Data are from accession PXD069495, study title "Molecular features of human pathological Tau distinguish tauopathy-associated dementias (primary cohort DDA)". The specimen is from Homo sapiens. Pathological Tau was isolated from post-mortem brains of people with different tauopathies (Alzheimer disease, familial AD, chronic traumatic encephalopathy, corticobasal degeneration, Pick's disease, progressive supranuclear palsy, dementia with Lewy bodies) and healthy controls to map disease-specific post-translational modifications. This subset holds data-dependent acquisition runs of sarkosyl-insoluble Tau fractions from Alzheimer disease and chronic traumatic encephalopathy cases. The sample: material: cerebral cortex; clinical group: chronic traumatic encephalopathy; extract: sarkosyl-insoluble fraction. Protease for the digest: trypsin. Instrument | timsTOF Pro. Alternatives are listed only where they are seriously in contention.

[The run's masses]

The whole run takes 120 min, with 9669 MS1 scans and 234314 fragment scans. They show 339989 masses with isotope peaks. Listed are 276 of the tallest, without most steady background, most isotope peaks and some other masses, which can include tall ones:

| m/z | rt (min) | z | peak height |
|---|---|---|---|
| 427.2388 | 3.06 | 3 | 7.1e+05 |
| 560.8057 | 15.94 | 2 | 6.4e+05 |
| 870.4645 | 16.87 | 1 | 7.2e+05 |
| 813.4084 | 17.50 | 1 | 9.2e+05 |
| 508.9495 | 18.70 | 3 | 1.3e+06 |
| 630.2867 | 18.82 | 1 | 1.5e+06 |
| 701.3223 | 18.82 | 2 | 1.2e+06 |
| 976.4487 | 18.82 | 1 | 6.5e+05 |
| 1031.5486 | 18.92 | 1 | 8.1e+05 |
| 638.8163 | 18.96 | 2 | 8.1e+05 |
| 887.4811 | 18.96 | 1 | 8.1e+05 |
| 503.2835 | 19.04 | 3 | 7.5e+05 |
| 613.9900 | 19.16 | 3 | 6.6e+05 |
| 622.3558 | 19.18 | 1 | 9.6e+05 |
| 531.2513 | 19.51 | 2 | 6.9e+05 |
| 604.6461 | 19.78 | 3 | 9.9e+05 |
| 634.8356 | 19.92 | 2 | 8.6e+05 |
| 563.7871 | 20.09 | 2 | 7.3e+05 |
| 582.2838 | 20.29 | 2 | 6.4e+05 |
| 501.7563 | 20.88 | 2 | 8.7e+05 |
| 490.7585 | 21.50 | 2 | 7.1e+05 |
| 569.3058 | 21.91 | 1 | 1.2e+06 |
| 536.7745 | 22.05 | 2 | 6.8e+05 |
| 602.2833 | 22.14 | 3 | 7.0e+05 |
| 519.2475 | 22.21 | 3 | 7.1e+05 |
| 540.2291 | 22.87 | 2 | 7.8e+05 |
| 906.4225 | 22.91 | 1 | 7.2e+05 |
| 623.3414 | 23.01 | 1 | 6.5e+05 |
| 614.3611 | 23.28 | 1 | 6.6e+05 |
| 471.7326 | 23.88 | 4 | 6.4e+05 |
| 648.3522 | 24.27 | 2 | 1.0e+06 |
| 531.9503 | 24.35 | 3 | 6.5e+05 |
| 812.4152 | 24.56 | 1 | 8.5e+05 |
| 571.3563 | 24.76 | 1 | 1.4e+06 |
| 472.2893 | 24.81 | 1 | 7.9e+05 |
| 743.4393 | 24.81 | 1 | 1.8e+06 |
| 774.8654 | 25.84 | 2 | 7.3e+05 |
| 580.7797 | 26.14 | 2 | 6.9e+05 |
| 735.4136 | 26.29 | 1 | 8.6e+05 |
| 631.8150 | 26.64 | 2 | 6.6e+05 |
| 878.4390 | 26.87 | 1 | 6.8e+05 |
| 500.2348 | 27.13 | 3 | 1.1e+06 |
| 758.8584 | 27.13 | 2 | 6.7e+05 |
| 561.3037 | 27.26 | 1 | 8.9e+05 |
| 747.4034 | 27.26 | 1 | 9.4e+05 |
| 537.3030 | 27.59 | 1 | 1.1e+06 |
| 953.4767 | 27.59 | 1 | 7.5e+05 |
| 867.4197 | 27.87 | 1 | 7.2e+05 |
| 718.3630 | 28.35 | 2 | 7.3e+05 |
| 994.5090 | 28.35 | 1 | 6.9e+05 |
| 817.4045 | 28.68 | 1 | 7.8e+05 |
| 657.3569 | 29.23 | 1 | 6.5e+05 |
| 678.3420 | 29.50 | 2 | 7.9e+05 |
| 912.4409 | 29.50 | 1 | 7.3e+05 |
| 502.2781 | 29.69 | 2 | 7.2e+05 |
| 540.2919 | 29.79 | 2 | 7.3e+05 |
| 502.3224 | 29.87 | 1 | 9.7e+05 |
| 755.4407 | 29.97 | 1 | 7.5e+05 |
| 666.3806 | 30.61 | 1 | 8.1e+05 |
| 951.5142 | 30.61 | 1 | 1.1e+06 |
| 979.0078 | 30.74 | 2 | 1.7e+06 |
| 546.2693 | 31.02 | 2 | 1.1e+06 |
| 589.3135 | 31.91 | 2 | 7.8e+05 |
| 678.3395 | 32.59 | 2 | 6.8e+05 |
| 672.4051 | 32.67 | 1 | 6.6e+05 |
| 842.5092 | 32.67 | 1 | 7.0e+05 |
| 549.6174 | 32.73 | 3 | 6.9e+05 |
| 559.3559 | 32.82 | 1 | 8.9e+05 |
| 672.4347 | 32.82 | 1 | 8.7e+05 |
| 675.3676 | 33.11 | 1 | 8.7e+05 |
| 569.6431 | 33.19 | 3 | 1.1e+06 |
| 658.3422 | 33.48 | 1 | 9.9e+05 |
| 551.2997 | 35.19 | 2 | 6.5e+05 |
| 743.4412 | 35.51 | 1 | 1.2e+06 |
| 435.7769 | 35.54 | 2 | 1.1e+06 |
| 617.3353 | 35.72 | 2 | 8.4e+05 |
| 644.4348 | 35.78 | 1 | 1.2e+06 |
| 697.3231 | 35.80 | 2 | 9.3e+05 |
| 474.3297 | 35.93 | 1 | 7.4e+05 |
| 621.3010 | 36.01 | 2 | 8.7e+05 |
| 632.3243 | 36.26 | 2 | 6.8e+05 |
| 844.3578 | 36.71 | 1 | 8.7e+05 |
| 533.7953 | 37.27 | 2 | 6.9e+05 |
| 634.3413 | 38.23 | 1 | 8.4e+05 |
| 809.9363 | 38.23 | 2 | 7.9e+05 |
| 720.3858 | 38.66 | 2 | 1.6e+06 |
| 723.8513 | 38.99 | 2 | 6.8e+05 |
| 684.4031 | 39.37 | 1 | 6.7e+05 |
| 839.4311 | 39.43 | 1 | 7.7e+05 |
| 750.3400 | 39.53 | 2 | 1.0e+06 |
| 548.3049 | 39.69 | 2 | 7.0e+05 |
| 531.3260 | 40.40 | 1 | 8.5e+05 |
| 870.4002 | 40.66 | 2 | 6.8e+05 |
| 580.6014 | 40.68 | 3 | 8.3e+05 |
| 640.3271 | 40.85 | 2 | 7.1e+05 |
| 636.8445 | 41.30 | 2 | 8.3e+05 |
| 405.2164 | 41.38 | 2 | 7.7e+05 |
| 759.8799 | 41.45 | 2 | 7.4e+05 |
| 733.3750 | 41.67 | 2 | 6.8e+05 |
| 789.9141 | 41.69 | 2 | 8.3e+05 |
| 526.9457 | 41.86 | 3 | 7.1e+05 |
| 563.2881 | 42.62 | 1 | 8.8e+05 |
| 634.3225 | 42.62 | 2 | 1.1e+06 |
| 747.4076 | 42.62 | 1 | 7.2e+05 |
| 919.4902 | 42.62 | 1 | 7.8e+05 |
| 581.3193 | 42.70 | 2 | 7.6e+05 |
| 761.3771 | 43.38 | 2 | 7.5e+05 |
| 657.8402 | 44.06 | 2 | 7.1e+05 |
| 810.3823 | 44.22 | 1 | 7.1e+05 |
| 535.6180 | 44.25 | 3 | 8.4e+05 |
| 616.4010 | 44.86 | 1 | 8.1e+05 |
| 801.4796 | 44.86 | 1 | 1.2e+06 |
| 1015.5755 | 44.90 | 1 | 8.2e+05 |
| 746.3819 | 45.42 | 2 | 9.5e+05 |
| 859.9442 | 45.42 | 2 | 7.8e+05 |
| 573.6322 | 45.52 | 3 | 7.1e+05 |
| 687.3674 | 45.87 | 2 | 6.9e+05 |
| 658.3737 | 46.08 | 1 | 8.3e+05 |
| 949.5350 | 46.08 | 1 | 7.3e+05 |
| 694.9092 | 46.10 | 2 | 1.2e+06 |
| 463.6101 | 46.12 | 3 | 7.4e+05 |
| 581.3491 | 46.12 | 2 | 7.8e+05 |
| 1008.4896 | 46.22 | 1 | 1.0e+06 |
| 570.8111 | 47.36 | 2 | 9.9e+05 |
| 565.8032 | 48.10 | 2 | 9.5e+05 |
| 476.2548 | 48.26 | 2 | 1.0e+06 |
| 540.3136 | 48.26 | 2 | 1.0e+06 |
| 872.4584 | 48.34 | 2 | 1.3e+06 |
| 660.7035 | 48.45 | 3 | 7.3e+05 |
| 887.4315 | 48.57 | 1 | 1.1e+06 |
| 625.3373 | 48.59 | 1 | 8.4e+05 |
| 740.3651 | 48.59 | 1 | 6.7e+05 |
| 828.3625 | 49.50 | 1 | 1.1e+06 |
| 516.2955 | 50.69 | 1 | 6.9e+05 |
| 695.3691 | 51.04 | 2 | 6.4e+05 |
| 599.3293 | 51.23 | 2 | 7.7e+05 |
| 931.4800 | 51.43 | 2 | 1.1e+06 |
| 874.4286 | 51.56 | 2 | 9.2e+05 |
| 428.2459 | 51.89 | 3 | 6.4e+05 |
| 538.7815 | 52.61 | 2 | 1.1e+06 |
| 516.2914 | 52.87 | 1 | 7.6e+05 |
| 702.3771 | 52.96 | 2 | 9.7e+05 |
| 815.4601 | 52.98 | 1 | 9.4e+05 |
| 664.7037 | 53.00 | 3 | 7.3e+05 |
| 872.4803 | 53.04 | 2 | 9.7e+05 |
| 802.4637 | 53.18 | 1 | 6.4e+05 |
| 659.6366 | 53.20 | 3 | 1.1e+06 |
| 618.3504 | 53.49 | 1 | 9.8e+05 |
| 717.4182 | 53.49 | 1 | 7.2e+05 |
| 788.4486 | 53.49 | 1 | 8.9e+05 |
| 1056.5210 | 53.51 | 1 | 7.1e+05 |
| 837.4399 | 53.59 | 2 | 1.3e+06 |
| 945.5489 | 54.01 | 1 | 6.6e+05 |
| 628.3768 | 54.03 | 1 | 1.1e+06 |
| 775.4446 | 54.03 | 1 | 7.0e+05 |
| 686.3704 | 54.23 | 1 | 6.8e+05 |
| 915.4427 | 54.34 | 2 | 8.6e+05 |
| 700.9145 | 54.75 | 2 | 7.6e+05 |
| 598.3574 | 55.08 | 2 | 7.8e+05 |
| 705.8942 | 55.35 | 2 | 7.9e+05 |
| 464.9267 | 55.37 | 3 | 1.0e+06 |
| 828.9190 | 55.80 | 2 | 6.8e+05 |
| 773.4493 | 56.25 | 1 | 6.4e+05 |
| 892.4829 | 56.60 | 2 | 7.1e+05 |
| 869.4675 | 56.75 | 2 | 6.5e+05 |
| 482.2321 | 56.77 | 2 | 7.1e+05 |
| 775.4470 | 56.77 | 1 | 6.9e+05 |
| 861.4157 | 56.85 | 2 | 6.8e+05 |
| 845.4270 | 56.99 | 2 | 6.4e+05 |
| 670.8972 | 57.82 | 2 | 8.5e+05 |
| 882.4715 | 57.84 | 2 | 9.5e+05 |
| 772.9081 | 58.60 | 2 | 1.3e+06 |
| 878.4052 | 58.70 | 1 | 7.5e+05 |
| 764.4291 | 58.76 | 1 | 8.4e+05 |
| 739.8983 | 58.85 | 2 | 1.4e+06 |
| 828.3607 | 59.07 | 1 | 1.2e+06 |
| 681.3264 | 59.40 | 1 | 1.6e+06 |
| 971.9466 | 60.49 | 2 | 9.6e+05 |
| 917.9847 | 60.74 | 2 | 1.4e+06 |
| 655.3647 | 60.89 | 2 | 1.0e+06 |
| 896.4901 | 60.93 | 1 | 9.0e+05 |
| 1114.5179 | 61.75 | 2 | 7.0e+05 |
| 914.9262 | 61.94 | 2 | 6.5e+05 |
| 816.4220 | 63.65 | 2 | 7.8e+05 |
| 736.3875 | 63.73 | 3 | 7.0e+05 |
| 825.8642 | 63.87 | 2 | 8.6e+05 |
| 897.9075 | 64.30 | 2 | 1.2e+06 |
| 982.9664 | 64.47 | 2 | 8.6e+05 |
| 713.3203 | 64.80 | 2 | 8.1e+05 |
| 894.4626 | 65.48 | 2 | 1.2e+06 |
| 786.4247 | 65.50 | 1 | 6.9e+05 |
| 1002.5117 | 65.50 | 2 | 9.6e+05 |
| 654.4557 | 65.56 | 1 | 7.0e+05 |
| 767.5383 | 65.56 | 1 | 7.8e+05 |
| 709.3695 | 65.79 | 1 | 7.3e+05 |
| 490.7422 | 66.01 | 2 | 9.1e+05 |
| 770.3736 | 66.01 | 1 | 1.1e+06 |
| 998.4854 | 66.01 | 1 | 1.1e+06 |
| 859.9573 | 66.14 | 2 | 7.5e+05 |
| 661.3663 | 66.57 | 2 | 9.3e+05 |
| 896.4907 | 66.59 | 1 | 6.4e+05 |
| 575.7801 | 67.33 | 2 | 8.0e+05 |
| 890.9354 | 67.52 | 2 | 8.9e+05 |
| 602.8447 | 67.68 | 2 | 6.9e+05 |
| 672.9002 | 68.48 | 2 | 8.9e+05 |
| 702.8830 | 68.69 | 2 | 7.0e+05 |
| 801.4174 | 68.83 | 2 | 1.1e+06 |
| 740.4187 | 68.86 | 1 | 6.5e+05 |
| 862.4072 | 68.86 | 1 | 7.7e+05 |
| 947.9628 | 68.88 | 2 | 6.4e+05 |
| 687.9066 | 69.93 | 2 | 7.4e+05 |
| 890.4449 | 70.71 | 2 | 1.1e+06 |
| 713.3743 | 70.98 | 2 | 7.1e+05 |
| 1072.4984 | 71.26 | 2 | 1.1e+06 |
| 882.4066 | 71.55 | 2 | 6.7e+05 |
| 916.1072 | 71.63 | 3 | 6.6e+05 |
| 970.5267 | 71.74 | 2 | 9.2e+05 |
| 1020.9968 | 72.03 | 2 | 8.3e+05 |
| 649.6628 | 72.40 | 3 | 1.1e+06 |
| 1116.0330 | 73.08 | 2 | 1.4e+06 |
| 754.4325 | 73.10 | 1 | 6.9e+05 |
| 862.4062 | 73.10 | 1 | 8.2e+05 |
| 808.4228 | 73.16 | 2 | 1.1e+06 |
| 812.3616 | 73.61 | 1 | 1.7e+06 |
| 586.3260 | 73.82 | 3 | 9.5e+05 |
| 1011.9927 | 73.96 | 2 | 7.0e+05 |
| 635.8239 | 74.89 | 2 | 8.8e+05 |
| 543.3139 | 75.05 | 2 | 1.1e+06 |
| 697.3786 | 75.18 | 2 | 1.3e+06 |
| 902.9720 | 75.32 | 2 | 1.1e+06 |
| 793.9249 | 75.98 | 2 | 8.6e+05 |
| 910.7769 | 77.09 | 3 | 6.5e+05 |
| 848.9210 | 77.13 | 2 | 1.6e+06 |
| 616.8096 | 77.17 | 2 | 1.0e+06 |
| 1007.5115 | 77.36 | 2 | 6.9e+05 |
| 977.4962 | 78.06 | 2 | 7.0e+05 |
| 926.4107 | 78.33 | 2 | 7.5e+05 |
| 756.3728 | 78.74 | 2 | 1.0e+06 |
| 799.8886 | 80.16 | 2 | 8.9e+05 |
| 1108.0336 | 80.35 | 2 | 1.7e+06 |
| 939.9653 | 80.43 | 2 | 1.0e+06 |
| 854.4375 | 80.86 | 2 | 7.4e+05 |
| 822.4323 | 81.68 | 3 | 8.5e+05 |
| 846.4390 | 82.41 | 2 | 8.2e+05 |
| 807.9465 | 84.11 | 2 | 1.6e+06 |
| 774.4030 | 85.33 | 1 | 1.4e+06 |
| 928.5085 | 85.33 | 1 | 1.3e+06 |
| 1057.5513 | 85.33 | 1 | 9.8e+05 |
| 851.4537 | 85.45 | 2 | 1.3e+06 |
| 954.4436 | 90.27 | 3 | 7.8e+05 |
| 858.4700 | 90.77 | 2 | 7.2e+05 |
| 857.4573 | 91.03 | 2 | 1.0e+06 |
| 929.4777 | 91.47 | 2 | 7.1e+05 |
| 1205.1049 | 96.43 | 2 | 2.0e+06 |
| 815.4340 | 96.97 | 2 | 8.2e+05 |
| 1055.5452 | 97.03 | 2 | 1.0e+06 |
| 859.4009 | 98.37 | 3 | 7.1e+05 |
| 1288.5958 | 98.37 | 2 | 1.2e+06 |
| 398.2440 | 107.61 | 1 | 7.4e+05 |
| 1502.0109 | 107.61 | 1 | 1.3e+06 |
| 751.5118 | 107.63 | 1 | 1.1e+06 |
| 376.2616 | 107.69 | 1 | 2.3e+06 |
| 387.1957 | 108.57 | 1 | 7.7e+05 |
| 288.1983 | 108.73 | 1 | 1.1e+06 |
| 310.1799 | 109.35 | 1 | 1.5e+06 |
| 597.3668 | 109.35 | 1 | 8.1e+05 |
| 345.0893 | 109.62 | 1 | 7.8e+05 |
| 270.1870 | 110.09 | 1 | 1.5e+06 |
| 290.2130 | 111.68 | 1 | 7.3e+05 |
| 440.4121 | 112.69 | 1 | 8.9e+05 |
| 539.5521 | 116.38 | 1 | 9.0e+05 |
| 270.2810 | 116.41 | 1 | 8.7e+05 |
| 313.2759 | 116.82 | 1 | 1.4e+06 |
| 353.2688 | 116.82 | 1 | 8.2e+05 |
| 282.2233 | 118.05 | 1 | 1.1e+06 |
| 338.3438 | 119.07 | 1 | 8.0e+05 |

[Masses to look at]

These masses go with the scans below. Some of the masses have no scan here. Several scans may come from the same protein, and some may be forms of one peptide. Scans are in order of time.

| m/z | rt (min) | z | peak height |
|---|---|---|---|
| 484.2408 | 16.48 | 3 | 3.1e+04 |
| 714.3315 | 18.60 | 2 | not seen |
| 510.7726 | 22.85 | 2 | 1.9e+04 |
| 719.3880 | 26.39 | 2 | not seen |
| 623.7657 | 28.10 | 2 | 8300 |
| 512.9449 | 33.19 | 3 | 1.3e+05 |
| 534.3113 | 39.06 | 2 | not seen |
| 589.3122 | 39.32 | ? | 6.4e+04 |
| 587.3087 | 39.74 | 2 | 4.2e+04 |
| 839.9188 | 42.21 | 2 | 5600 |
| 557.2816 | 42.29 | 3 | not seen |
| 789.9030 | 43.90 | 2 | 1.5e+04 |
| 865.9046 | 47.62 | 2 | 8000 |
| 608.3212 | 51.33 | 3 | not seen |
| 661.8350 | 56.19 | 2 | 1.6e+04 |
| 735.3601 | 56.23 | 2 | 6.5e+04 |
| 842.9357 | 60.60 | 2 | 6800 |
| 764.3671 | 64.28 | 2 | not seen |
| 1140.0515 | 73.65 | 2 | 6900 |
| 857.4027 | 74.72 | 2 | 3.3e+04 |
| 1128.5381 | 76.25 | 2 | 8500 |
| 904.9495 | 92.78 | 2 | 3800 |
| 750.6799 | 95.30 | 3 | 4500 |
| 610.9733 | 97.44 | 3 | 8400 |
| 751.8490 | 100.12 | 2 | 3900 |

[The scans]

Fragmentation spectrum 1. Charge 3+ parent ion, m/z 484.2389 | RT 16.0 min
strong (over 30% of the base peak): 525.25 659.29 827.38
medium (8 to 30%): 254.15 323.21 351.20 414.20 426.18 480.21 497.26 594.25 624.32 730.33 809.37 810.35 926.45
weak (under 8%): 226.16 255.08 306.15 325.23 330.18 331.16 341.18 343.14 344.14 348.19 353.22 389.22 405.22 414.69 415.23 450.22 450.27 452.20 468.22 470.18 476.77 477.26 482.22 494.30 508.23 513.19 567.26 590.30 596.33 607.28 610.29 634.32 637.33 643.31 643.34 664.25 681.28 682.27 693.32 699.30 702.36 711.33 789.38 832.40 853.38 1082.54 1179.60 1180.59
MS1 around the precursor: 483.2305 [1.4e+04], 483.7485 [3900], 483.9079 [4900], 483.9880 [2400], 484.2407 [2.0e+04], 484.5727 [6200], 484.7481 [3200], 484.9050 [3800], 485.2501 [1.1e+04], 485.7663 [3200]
Interpretation: C[Propionamide]PPGVVPAC[Propionamide]HNSK (prob. 99%)
Source protein: Fatty acid synthase (FASN, P49327)
Peak identities:
  254.15 int(PGV)
  330.18 y3-H2O
  331.16 y3-NH3
  343.14 int(PAC[Propionamide])
  348.19 y3
  351.20 int(PPGV)
  353.22 int(PGVV)
  414.20 y7++
  426.18 b4
  450.27 int(PPGVV)
  468.22 y4-NH3
  497.26 a5
  513.19 int(C[Propionamide]HNS)
  525.25 b5
  590.30 y11++
  594.25 int(PAC[Propionamide]HN)
  596.33 a6
  624.32 b6
  659.29 y5
  681.28 int(PAC[Propionamide]HNS)
  730.33 y6
  809.37 y7-H2O
  810.35 y7-NH3
  827.38 y7
  926.45 y8
  1082.54 y10
  1179.60 y11

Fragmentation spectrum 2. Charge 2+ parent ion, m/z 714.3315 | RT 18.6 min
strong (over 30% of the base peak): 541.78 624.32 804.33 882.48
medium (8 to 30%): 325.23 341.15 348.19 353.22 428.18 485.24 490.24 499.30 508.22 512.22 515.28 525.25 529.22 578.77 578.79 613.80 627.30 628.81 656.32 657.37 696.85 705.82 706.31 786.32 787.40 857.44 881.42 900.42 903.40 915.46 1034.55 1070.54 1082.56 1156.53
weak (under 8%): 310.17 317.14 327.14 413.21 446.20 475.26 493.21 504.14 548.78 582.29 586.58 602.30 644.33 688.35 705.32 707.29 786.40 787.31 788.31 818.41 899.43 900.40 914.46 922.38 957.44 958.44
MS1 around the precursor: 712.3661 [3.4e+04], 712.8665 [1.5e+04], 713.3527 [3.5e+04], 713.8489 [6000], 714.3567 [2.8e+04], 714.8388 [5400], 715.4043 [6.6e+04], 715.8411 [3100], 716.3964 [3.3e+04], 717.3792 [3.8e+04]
Against scan 1, the neutral mass is about 23.05 Da lighter. Recurring here: scan 1's b5, b6 and y3. Shifted by that mass, divided by the ion's charge: that scan's y6 to 707.29, y7 to 804.33, y8 to 903.40, y11 to 1156.53, y11++ to 578.77.
Interpretation: C[Propionamide]PPGVVPAC[Trioxidation]HNSK (prob. 85%)
Source protein: Fatty acid synthase (FASN, P49327)
Peak identities:
  348.19 y3
  353.22 int(PGVV)
  485.24 y4
  525.25 b5
  578.77 y11++
  624.32 b6
  627.30 y12++
  705.32 p-H2O++
  705.82 p-NH3++
  706.31 p-NH3++ 13C
  707.29 y6
  786.32 y7-H2O
  787.31 y7-NH3
  804.33 y7
  903.40 y8
  1156.53 y11

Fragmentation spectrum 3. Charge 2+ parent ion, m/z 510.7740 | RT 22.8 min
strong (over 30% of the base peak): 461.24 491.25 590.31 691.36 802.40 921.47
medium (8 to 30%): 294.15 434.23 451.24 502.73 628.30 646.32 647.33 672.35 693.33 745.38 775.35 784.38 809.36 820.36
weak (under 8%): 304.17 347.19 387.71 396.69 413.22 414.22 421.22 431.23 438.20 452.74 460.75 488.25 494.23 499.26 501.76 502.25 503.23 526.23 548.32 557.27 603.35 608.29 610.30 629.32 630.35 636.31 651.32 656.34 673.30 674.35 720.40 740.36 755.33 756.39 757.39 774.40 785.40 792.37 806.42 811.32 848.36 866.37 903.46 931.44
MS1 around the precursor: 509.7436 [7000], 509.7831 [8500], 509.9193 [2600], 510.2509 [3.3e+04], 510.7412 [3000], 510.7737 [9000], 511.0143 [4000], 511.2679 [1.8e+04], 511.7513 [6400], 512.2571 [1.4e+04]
Interpretation: VFT[Dehydrated]TVGSAEK (prob. 90%)
Source protein: Fatty acid synthase (FASN, P49327)
Peak identities:
  347.19 y3
  387.71 y8++
  413.22 b4-H2O
  431.23 b4
  434.23 y4
  461.24 y9++
  491.25 y5
  501.76 p-H2O++
  502.25 p-NH3++
  590.31 y6
  656.34 b7-H2O
  674.35 b7
  691.36 y7
  756.39 y8-H2O
  774.40 y8
  903.46 y9-H2O
  921.47 y9

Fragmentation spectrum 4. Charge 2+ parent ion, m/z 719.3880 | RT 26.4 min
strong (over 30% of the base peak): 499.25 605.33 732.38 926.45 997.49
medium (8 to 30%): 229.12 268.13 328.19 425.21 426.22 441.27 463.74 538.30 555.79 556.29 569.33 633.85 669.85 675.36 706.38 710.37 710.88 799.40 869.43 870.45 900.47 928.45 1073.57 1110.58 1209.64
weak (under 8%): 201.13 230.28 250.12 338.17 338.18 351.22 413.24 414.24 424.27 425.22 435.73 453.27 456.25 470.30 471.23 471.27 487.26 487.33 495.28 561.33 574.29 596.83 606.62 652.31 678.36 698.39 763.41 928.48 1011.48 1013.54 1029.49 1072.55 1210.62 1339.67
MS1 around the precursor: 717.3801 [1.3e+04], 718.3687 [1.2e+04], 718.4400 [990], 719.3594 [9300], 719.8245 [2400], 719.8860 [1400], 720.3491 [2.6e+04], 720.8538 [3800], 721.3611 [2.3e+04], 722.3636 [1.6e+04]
Interpretation: VEVLAGHGHLYSR (prob. 99%)
Source protein: Fatty acid synthase (FASN, P49327)
Peak identities:
  229.12 b2
  328.19 b3
  425.21 y3
  426.22 y7-H2O++
  441.27 b4
  463.74 y8++
  471.23 int(GHLY)
  499.25 y9++
  538.30 y4
  555.79 y10++
  556.29 y10++ 13C
  569.33 b6
  605.33 y11++
  669.85 y12++
  675.36 y5
  706.38 b7
  710.37 p-H2O++
  710.88 p-NH3++
  732.38 y6
  763.41 b8
  869.43 y7
  900.47 b9
  926.45 y8
  997.49 y9
  1013.54 b10
  1110.58 y10
  1209.64 y11

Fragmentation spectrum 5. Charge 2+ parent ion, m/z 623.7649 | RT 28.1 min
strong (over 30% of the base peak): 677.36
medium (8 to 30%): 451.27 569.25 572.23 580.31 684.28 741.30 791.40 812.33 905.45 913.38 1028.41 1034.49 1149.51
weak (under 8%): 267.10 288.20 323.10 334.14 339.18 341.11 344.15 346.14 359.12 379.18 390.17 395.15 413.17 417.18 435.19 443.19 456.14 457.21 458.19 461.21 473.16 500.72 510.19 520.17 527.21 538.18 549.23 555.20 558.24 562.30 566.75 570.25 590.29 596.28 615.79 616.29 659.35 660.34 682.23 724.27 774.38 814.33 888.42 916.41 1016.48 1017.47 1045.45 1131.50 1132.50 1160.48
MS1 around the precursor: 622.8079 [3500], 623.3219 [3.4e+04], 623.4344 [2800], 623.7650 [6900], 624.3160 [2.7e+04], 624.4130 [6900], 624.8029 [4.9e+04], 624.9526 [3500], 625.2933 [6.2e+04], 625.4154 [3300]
Interpretation: AFDTAGN[Deamidated]GYC[Propionamide]R (prob. 99%)
Source protein: Fatty acid synthase (FASN, P49327)
Peak identities:
  334.14 b3
  417.18 b4-H2O
  435.19 b4
  569.25 y4
  684.28 y5
  724.27 y6-NH3
  741.30 y6
  812.33 y7
  913.38 y8
  1028.41 y9

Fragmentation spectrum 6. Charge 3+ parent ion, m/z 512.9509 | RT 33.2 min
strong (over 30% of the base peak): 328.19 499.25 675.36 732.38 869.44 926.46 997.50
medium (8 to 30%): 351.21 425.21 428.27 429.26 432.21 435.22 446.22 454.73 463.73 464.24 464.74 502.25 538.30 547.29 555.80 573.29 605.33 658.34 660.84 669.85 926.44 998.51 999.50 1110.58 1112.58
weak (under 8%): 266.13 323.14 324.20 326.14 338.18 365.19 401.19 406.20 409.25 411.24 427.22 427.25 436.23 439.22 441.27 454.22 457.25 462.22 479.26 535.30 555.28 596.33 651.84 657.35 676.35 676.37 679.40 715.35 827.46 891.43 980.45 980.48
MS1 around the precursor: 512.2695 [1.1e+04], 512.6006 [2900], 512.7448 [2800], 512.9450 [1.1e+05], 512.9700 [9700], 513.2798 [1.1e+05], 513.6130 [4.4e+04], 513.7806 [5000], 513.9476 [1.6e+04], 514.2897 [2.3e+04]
Relative to scan 4, the neutral mass is about 99.07 Da heavier. Recurring here: that scan's y8, y8++, y9, y9++, y10, y10++, y11++ and y12++. Shifted by that mass: scan 4's b2 to 328.19 (b3 here), b3 to 427.25 (b4 here).
Interpretation: VVEVLAGHGHLYSR (prob. 99%)
Source protein: Fatty acid synthase (FASN, P49327)
Peak identities:
  323.14 int(AGHG)
  328.19 b3
  338.18 y5++
  409.25 b4-H2O
  425.21 y3
  427.25 b4
  435.22 y7++
  441.27 int(VEVL)
  454.73 y8-H2O++
  463.73 y8++
  499.25 y9++
  538.30 y4
  555.80 y10++
  596.33 y11-H2O++
  605.33 y11++
  657.35 y5-H2O
  658.34 y5-NH3
  660.84 y12-H2O++
  669.85 y12++
  675.36 y5
  715.35 y6-NH3
  732.38 y6
  869.44 y7
  926.46 y8
  980.48 y9-NH3
  997.50 y9
  1110.58 y10

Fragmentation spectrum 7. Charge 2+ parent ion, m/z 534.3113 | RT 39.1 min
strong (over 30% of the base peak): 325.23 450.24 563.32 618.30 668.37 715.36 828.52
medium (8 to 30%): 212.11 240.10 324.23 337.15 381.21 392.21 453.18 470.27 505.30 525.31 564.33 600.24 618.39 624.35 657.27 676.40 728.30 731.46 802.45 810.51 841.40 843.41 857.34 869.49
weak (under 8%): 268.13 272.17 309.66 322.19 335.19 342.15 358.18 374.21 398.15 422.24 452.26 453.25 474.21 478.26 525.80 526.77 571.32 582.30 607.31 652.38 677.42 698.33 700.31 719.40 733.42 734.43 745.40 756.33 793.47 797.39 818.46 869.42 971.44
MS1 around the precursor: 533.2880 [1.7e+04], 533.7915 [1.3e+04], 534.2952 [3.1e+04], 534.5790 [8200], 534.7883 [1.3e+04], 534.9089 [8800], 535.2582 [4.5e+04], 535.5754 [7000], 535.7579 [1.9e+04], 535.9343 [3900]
Interpretation: QE[Dehydrated]PLLIGSTK (prob. 90%)
Source protein: Fatty acid synthase (FASN, P49327)
Peak identities:
  212.11 a2
  240.10 b2
  324.23 int(PLL)
  335.19 y3
  337.15 b3
  374.21 y4-H2O
  392.21 y4
  422.24 a4
  450.24 b4
  470.27 y9++
  505.30 y5
  525.31 p-H2O++
  525.80 p-NH3++
  563.32 b5
  618.39 y6
  676.40 b6
  731.46 y7
  733.42 b7
  802.45 b8-H2O
  810.51 y8-H2O
  828.52 y8

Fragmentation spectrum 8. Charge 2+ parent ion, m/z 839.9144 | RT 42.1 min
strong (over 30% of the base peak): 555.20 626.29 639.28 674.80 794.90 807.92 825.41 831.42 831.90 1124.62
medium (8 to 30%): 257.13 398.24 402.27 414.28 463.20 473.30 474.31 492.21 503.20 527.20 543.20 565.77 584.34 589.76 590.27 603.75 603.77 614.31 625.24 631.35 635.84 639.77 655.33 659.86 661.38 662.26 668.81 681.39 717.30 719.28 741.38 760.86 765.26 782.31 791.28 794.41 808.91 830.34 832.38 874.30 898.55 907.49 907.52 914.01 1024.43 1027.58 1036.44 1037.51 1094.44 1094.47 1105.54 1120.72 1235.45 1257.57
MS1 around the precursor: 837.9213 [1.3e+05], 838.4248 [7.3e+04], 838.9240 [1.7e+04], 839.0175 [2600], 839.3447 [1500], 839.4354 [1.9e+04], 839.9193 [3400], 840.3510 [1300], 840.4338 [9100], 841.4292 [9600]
Interpretation: [Formyl]-SNMGHPEPASGLAALAK (prob. 75%); else S[Formyl]NMGHPEPASGLAALAK (prob. 10%)
Too few site-determining ions to place the modification firmly.
Source protein: Fatty acid synthase (FASN, P49327)
Peak identities (best match):
  402.27 y4
  473.30 y5
  527.20 a5
  555.20 b5
  603.77 b12++
  631.35 y13++
  639.28 b13++
  659.86 y14++
  674.80 b14++
  831.42 p-NH3++
  898.55 y10
  1027.58 y11
  1124.62 y12

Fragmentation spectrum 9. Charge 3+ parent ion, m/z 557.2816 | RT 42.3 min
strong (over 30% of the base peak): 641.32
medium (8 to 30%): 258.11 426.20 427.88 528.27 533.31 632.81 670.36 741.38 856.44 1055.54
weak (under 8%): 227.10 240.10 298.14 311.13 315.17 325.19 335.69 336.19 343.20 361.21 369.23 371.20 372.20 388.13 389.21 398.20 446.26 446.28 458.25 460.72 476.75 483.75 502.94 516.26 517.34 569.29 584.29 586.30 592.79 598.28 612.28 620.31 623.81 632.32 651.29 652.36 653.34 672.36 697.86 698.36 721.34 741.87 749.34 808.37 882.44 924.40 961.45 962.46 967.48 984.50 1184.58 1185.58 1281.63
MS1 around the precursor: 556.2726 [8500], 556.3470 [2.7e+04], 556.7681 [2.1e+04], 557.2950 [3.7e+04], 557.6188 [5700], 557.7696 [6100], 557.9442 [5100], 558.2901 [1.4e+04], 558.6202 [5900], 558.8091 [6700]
Interpretation: STSIPEAQWHSSLAR (prob. 99%)
Source protein: Fatty acid synthase (FASN, P49327)
Peak identities:
  227.10 int(PE)
  258.11 b3-H2O
  335.69 y6++
  371.20 b4-H2O
  426.20 int(PEAQ)
  446.28 y4
  483.75 y8-H2O++
  528.27 y9++
  533.31 y5
  584.29 y10-NH3++
  592.79 y10++
  612.28 int(PEAQW)
  632.32 y11-H2O++
  632.81 y11-NH3++
  641.32 y11++
  652.36 y6-H2O
  653.34 y6-NH3
  670.36 y6
  697.86 y12++
  698.36 y12++ 13C
  741.38 y13++
  749.34 int(PEAQWH)
  856.44 y7
  967.48 y8-NH3
  984.50 y8
  1055.54 y9
  1184.58 y10
  1281.63 y11

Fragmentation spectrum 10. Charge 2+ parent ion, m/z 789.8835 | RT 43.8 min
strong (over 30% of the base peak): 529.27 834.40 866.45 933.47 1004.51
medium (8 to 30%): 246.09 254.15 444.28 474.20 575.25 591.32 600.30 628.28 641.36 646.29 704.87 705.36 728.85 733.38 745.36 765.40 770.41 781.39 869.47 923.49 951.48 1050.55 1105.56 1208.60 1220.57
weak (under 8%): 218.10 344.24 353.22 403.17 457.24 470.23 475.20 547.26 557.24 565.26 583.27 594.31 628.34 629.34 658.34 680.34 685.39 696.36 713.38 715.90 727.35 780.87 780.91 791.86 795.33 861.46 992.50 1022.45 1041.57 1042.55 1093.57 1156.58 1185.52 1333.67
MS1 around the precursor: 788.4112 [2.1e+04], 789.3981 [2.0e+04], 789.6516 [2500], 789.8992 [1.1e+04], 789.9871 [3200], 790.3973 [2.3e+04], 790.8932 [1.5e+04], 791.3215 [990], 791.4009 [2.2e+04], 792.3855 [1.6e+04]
Interpretation: AC[Propionamide]LDTAVENM[Oxidation]PSLK (prob. 99%)
Source protein: Fatty acid synthase (FASN, P49327)
Peak identities:
  218.10 a2
  246.09 b2
  403.17 int(C[Propionamide]LD)
  444.28 y4
  474.20 b4
  557.24 b5-H2O
  575.25 b5
  591.32 y5
  628.28 b6-H2O
  641.36 y6-CH4SO
  646.29 b6
  658.34 y12-H2O++
  705.36 y6
  727.35 b7-H2O
  745.36 b7
  770.41 y7-CH4SO
  780.87 p-H2O++
  834.40 y7
  869.47 y8-CH4SO
  933.47 y8
  1004.51 y9
  1041.57 y10-CH4SO
  1105.56 y10
  1220.57 y11
  1333.67 y12
Likely co-fragmented peptide: IGSLDNITHVPGGGNK/2 at m/z 789.92, with y6 529.27, b6 600.30, y7 628.34, b7 713.38, y9 866.45, y11 1093.57, y12 1208.60

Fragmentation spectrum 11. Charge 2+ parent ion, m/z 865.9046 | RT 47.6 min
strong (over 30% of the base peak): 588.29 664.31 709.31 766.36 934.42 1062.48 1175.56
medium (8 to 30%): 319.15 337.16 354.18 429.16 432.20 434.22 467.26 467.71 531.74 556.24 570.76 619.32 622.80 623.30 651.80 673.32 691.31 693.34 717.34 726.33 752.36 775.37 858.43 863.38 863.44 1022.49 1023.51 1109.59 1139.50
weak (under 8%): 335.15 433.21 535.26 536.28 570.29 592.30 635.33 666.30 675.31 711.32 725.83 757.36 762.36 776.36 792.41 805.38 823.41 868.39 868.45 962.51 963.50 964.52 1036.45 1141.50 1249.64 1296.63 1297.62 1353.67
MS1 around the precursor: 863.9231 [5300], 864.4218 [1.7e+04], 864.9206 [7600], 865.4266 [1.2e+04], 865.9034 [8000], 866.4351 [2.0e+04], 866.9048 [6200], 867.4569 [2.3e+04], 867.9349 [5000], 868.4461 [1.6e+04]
Interpretation: HAQPTC[Propionamide]PGAQLC[Propionamide]TVY (prob. 99%)
Source protein: Fatty acid synthase (FASN, P49327)
Peak identities:
  319.15 b3-H2O
  337.16 b3
  354.18 int(PGAQ)
  432.20 b8++
  434.22 b4
  467.26 int(PGAQL)
  467.71 b9++
  531.74 b10++
  535.26 b5
  556.24 y4
  588.29 b11++
  666.30 b12-H2O++
  675.31 b12++
  691.31 b6-H2O
  709.31 b6
  725.83 b13++
  766.36 b14-H2O++
  775.37 b14++
  863.38 b8
  934.42 b9
  1022.49 y9
  1062.48 b10
  1175.56 b11

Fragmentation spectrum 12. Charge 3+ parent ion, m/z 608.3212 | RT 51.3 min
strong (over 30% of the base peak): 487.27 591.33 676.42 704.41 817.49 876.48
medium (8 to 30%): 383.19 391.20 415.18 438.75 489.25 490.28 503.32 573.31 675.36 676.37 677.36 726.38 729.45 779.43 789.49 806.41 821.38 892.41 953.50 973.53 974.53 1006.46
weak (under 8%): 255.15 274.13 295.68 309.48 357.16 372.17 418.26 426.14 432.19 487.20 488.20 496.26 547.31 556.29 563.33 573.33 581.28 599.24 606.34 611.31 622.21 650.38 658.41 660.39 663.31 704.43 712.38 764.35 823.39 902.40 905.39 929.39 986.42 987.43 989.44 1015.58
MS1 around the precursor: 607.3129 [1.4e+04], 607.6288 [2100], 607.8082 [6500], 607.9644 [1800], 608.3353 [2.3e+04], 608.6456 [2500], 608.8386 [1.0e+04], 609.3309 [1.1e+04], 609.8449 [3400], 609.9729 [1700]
Interpretation: RVYATILNAGTNT[Dehydrated]DGFK (prob. 40%); else RVYATILNAGTNTD[Dehydrated]GFK (prob. 25%); else RVYATILNAGT[Dehydrated]NTDGFK (prob. 20%)
Too few site-determining ions to place the modification firmly.
Source protein: Fatty acid synthase (FASN, P49327)
Peak identities (best match):
  490.28 b4
  573.31 b5-H2O
  591.33 b5
  663.31 y6
  704.41 b6
  764.35 y7
  789.49 a7
  817.49 b7
  821.38 y8
  892.41 y9
  989.44 y10-NH3
  1006.46 y10

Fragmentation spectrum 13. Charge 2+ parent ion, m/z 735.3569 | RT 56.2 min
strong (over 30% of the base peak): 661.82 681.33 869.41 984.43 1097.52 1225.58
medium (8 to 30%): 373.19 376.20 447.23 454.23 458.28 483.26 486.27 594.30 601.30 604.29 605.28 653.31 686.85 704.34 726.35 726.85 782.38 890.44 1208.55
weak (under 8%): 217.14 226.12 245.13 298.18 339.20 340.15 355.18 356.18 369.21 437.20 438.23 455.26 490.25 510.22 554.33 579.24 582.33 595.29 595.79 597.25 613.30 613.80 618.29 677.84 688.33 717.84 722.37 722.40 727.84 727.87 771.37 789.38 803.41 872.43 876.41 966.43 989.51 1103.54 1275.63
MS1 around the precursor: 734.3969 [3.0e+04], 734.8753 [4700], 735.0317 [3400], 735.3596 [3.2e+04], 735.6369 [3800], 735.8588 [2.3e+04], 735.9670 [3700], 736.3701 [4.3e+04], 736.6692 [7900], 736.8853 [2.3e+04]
Interpretation: FPQLDSTSFANSR (prob. 99%)
Source protein: Fatty acid synthase (FASN, P49327)
Peak identities:
  217.14 a2
  245.13 b2
  339.20 int(PQL)
  355.18 b3-H2O
  373.19 b3
  376.20 y3
  447.23 y4
  454.23 int(PQLD)
  458.28 a4
  486.27 b4
  594.30 y5
  601.30 b5
  604.29 y11-H2O++
  613.30 y11++
  613.80 y11++ 13C
  653.31 y12-NH3++
  661.82 y12++
  681.33 y6
  688.33 b6
  726.35 p-H2O++
  726.85 p-NH3++
  771.37 b7-H2O
  782.38 y7
  789.38 b7
  869.41 y8
  876.41 b8
  966.43 y9-H2O
  984.43 y9
  1097.52 y10
  1208.55 b11
  1225.58 y11

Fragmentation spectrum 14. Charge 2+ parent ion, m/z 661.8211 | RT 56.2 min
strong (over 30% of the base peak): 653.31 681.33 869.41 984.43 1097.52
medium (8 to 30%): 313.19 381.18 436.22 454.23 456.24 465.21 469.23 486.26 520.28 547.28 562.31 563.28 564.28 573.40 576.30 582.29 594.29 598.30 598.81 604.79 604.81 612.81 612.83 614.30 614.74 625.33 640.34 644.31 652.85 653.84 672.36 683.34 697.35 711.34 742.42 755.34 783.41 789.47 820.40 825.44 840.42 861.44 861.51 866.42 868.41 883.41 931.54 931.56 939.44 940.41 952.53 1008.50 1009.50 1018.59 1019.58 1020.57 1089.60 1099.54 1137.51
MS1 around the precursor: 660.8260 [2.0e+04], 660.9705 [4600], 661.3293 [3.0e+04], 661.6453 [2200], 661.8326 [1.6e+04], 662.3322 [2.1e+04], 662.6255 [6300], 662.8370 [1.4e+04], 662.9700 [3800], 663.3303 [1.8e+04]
Against scan 13, the neutral mass is about 147.07 Da lighter. Shared peaks include that scan's y5, y6, y8, y9 and y10. Shifted by that mass: that scan's b5 to 454.23 (b4 here).
Interpretation: PQLDSTSFANSR (prob. 90%)
Source protein: Fatty acid synthase (FASN, P49327)
Peak identities:
  436.22 b4-H2O
  454.23 b4
  594.29 y5
  653.31 p-NH3++
  681.33 y6
  869.41 y8
  984.43 y9
  1097.52 y10

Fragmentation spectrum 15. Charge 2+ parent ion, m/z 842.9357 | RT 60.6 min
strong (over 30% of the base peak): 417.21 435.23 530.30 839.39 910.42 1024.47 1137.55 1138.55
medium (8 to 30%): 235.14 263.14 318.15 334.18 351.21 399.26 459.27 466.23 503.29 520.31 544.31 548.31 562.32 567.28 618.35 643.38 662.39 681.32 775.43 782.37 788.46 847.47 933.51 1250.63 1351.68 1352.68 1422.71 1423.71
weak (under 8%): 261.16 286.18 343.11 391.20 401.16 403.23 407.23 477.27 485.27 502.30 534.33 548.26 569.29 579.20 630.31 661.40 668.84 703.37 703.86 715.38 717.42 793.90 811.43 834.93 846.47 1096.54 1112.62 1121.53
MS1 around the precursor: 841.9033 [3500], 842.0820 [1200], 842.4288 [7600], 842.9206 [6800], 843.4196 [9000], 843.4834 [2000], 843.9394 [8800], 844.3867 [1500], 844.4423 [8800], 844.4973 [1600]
Interpretation: VYATILNAGTNTDGFK (prob. 99%)
Source protein: Fatty acid synthase (FASN, P49327)
Peak identities:
  235.14 a2
  263.14 b2
  334.18 b3
  351.21 y3
  399.26 int(ATIL)
  407.23 a4
  417.21 b4-H2O
  435.23 b4
  466.23 y4
  520.31 a5
  530.30 b5-H2O
  548.31 b5
  567.28 y5
  569.29 y11++
  643.38 b6-H2O
  661.40 b6
  681.32 y6
  775.43 b7
  782.37 y7
  839.39 y8
  846.47 b8
  910.42 y9
  1024.47 y10
  1137.55 y11
  1138.55 y11 13C
  1250.63 y12
  1351.68 y13
  1352.68 y13 13C
  1422.71 y14
  1423.71 y14 13C

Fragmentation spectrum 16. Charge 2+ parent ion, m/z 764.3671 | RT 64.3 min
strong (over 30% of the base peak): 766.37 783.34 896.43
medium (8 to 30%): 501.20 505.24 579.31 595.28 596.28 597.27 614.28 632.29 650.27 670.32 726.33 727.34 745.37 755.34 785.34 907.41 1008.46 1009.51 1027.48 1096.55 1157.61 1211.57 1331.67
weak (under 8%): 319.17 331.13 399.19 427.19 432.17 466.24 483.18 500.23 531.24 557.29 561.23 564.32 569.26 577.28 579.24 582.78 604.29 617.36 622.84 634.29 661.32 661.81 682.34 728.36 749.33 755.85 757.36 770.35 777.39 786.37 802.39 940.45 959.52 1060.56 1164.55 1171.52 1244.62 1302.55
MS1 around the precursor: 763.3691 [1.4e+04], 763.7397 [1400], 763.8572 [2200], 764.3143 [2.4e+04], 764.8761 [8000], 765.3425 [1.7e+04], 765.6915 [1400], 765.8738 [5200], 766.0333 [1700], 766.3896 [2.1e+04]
Interpretation: TSQDSLLGMEFSGR (prob. 99%)
Source protein: Fatty acid synthase (FASN, P49327)
Peak identities:
  319.17 y3
  331.13 int(SQD)
  432.17 b4
  466.24 y4
  501.20 b5-H2O
  577.28 y5-H2O
  595.28 y5
  604.29 a6
  614.28 b6-H2O
  632.29 b6
  661.32 y12-H2O++
  661.81 y12-NH3++
  670.32 y12++
  726.33 y6
  745.37 b7
  755.85 p-NH3++
  783.34 y7
  802.39 b8
  896.43 y8
  1009.51 y9
  1096.55 y10
  1211.57 y11

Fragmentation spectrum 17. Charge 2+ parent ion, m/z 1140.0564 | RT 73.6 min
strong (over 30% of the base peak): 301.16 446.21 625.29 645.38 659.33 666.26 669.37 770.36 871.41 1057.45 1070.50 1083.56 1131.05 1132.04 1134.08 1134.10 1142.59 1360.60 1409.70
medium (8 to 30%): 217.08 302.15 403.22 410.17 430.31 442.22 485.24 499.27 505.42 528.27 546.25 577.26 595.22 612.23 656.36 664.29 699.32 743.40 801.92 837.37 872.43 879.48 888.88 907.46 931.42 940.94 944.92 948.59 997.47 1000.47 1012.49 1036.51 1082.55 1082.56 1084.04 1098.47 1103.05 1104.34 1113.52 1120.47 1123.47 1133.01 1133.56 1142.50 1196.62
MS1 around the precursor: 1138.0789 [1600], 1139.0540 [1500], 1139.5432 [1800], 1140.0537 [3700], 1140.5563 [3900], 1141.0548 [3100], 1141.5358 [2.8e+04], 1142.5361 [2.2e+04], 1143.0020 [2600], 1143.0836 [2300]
Interpretation: DGLLENQTPEFFQDVC[Propionamide]KPK (prob. 90%)
Source protein: Fatty acid synthase (FASN, P49327)
Peak identities:
  528.27 b5
  625.29 b6-NH3
  645.38 y5
  770.36 b7
  871.41 b8
  940.94 y15++
  997.47 y16++
  1082.55 y18++
  1131.05 p-H2O++

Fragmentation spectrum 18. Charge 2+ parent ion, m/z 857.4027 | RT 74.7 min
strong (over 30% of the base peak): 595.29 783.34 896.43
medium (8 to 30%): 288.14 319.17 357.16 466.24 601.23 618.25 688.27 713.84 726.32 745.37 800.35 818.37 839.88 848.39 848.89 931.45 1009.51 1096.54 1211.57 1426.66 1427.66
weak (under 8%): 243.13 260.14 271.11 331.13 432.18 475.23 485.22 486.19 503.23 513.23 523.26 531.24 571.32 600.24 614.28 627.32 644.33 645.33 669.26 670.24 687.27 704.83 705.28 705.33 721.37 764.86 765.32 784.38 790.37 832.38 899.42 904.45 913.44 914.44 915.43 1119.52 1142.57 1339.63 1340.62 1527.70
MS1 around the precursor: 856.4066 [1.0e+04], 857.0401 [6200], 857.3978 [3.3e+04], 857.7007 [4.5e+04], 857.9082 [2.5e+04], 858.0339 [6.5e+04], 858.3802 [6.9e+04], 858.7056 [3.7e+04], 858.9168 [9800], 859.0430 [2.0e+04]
Against scan 16, this peptide measures about 186.07 Da heavier. The peaks in common include scan 16's y4, y5, y6, y7, y8, y9, y10 and y11. Moved by the same mass: that scan's b4 to 618.25 (b5 here), b6 to 818.37 (b7 here), b7 to 931.45 (b8 here).
Interpretation: WTSQDSLLGMEFSGR (prob. 99%)
Source protein: Fatty acid synthase (FASN, P49327)
Peak identities:
  260.14 a2
  288.14 b2
  319.17 y3
  357.16 b3-H2O
  432.18 int(TSQD)
  466.24 y4
  475.23 a4
  485.22 b4-H2O
  486.19 b4-NH3
  503.23 b4
  595.29 y5
  600.24 b5-H2O
  601.23 b5-NH3
  618.25 b5
  687.27 b6-H2O
  688.27 b6-NH3
  704.83 y13-H2O++
  705.28 b6
  705.33 y13-NH3++
  713.84 y13++
  726.32 y6
  765.32 y7-H2O
  783.34 y7
  790.37 a7
  800.35 b7-H2O
  818.37 b7
  848.39 p-H2O++
  848.89 p-NH3++
  896.43 y8
  913.44 b8-H2O
  914.44 b8-NH3
  931.45 b8
  1009.51 y9
  1096.54 y10
  1119.52 b10
  1211.57 y11
  1339.63 y12
  1340.62 y12 13C
  1426.66 y13
  1427.66 y13 13C
  1527.70 y14

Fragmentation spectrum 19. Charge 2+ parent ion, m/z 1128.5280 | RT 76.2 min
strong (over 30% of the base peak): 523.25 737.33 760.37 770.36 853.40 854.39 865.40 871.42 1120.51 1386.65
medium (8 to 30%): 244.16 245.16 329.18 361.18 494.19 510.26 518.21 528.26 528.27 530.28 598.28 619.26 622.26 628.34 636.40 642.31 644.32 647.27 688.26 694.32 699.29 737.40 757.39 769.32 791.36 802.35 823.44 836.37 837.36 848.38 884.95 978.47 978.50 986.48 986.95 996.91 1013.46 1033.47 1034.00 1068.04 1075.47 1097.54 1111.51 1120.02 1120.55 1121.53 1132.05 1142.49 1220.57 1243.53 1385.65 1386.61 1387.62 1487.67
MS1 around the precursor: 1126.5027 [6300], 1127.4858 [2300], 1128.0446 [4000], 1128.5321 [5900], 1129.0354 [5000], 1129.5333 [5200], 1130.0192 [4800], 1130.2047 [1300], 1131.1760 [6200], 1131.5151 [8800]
Interpretation: DGLLENQTPEFFQDVC[Trioxidation]KPK (prob. 30%)
Source protein: Fatty acid synthase (FASN, P49327), if the peptide is right
Peak identities:
  244.16 y2
  494.19 int(DVC[Trioxidation]K)
  510.26 b5-H2O
  523.25 y4
  528.26 b5
  642.31 b6
  770.36 b7
  848.38 y7-NH3
  853.40 b8-H2O
  854.39 b8-NH3
  865.40 y7
  871.42 b8
  1034.00 y17-NH3++
  1120.02 p-NH3++
  1385.65 y11

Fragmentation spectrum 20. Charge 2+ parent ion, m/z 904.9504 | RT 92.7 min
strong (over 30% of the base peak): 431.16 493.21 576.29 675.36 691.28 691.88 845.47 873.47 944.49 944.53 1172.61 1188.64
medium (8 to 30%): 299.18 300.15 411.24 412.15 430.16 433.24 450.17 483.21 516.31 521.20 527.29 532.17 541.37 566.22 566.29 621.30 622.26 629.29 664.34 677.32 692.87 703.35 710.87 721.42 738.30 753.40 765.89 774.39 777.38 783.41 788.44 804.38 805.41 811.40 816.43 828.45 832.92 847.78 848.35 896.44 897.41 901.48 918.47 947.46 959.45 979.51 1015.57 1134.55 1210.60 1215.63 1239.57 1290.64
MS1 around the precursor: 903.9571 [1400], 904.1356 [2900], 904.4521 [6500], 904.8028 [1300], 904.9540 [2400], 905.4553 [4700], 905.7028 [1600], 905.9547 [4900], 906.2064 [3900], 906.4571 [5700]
Interpretation: AINC[Trioxidation]ATSGVVGLVNC[Propionamide]LR (prob. 85%)
Source protein: Fatty acid synthase (FASN, P49327)
Peak identities:
  299.18 b3
  450.17 b4
  521.20 b5
  576.29 y4
  622.26 b6
  675.36 y5
  691.28 b7-H2O
  788.44 y6
  804.38 y15-NH3++
  828.45 y7-NH3
  845.47 y7
  848.35 b9-NH3
  896.44 p-NH3++
  944.53 y8
  1134.55 b12

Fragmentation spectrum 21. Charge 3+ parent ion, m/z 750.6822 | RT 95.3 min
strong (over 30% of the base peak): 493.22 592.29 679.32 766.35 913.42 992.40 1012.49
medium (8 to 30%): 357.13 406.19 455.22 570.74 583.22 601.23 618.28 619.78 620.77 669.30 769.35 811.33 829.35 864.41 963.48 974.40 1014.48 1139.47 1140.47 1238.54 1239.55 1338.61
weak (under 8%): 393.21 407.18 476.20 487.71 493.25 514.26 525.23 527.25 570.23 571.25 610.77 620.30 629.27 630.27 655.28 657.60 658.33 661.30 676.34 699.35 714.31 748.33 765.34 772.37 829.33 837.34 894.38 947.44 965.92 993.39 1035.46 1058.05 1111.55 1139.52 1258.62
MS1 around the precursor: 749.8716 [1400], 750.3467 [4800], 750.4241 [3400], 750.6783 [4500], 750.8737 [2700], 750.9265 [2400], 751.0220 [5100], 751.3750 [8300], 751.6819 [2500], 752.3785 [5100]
Interpretation: EAC[Propionamide]PELDYFVVFSSVSC[Propionamide]GR (prob. 99%)
Source protein: Fatty acid synthase (FASN, P49327)
Peak identities:
  357.13 b3-H2O
  406.19 y3
  455.22 int(PELD)
  493.22 y4
  525.23 int(DYFV)
  583.22 b5-H2O
  592.29 y5
  601.23 b5
  618.28 int(PELDY)
  661.30 y6-H2O
  679.32 y6
  714.31 b6
  748.33 y7-H2O
  765.34 int(PELDYF)
  766.35 y7
  811.33 b7-H2O
  913.42 y8
  974.40 b8-H2O
  992.40 b8
  1012.49 y9
  1111.55 y10
  1139.47 b9
  1140.47 b9 13C
  1238.54 b10
  1258.62 y11

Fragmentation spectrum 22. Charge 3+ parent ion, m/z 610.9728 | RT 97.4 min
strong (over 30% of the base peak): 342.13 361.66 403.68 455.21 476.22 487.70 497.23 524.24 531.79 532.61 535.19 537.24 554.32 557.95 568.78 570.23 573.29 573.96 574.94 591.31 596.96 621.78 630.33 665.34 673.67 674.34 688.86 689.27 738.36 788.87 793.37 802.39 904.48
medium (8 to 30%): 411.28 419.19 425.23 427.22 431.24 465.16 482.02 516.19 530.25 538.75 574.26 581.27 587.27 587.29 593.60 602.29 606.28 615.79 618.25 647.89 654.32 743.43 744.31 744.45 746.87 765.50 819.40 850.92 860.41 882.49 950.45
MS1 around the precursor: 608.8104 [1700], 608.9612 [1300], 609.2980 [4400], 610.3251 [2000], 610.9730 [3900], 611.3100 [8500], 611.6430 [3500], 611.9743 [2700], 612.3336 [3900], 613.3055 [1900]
Interpretation: no peptide assigned

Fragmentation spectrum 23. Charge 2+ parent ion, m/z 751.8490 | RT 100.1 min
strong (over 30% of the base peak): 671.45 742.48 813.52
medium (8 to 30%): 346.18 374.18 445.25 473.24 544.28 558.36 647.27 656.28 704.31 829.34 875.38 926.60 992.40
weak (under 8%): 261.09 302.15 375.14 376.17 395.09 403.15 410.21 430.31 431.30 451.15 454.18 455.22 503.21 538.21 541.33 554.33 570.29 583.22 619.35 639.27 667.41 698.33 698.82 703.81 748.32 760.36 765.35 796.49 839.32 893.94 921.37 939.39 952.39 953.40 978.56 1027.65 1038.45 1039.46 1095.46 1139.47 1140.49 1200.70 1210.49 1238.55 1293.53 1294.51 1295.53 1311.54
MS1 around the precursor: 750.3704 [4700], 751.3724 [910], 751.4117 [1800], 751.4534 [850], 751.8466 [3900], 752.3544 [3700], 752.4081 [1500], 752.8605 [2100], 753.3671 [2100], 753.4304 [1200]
Against scan 21, this peptide measures about 747.34 Da lighter. Recurring here: that scan's b8, b9 and b10.
Interpretation: EAC[Propionamide]PELDYFVVF (prob. 55%)
Source protein: Fatty acid synthase (FASN, P49327), if the peptide is right
Peak identities:
  375.14 b3
  454.18 b4-H2O
  583.22 b5-H2O
  829.34 b7
  992.40 b8
  1139.47 b9
  1238.55 b10

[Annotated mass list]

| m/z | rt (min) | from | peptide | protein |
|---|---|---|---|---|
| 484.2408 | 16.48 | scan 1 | C[Propionamide]PPGVVPAC[Propionamide]HNSK | FASN |
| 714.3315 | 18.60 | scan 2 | C[Propionamide]PPGVVPAC[Trioxidation]HNSK | FASN |
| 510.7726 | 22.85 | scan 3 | VFT[Dehydrated]TVGSAEK | FASN |
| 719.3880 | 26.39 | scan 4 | VEVLAGHGHLYSR | FASN |
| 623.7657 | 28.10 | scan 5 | AFDTAGN[Deamidated]GYC[Propionamide]R | FASN |
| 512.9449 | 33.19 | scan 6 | VVEVLAGHGHLYSR | FASN |
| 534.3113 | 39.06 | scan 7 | QE[Dehydrated]PLLIGSTK | FASN |
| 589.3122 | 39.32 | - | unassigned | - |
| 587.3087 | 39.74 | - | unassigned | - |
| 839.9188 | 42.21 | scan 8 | [Formyl]-SNMGHPEPASGLAALAK (site uncertain) | FASN |
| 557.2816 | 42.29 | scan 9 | STSIPEAQWHSSLAR | FASN |
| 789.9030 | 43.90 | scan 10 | AC[Propionamide]LDTAVENM[Oxidation]PSLK | FASN |
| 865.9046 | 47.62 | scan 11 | HAQPTC[Propionamide]PGAQLC[Propionamide]TVY | FASN |
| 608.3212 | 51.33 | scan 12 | RVYATILNAGTNT[Dehydrated]DGFK (site uncertain) | FASN |
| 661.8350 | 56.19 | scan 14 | PQLDSTSFANSR | FASN |
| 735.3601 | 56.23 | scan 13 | FPQLDSTSFANSR | FASN |
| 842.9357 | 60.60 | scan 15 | VYATILNAGTNTDGFK | FASN |
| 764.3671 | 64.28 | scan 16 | TSQDSLLGMEFSGR | FASN |
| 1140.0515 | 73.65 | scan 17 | DGLLENQTPEFFQDVC[Propionamide]KPK | FASN |
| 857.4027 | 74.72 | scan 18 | WTSQDSLLGMEFSGR | FASN |
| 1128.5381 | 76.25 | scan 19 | DGLLENQTPEFFQDVC[Trioxidation]KPK (only a guess) | FASN, if the peptide is right |
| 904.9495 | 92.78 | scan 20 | AINC[Trioxidation]ATSGVVGLVNC[Propionamide]LR | FASN |
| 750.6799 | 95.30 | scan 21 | EAC[Propionamide]PELDYFVVFSSVSC[Propionamide]GR | FASN |
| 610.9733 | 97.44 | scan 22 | unassigned | - |
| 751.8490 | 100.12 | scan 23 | EAC[Propionamide]PELDYFVVF (uncertain) | FASN, if the peptide is right |

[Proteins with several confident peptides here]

- Scans 1, 2, 3, 4, 5, 6, 7, 8, 9, 10, 11, 12, 13, 14, 15, 16, 17, 18, 20 and 21: 19 peptides of Fatty acid synthase (FASN, P49327). These scans cover residues 214-224, 241-257, 317-343, 634-646, 714-728, 1226-1239, 1242-1255, 1445-1461, 1553-1567, 1592-1606, 1695-1704, 1712-1724, 1977-1995 and 2008-2026 of its 2511 residues. Scans 19 and 23 may belong here too.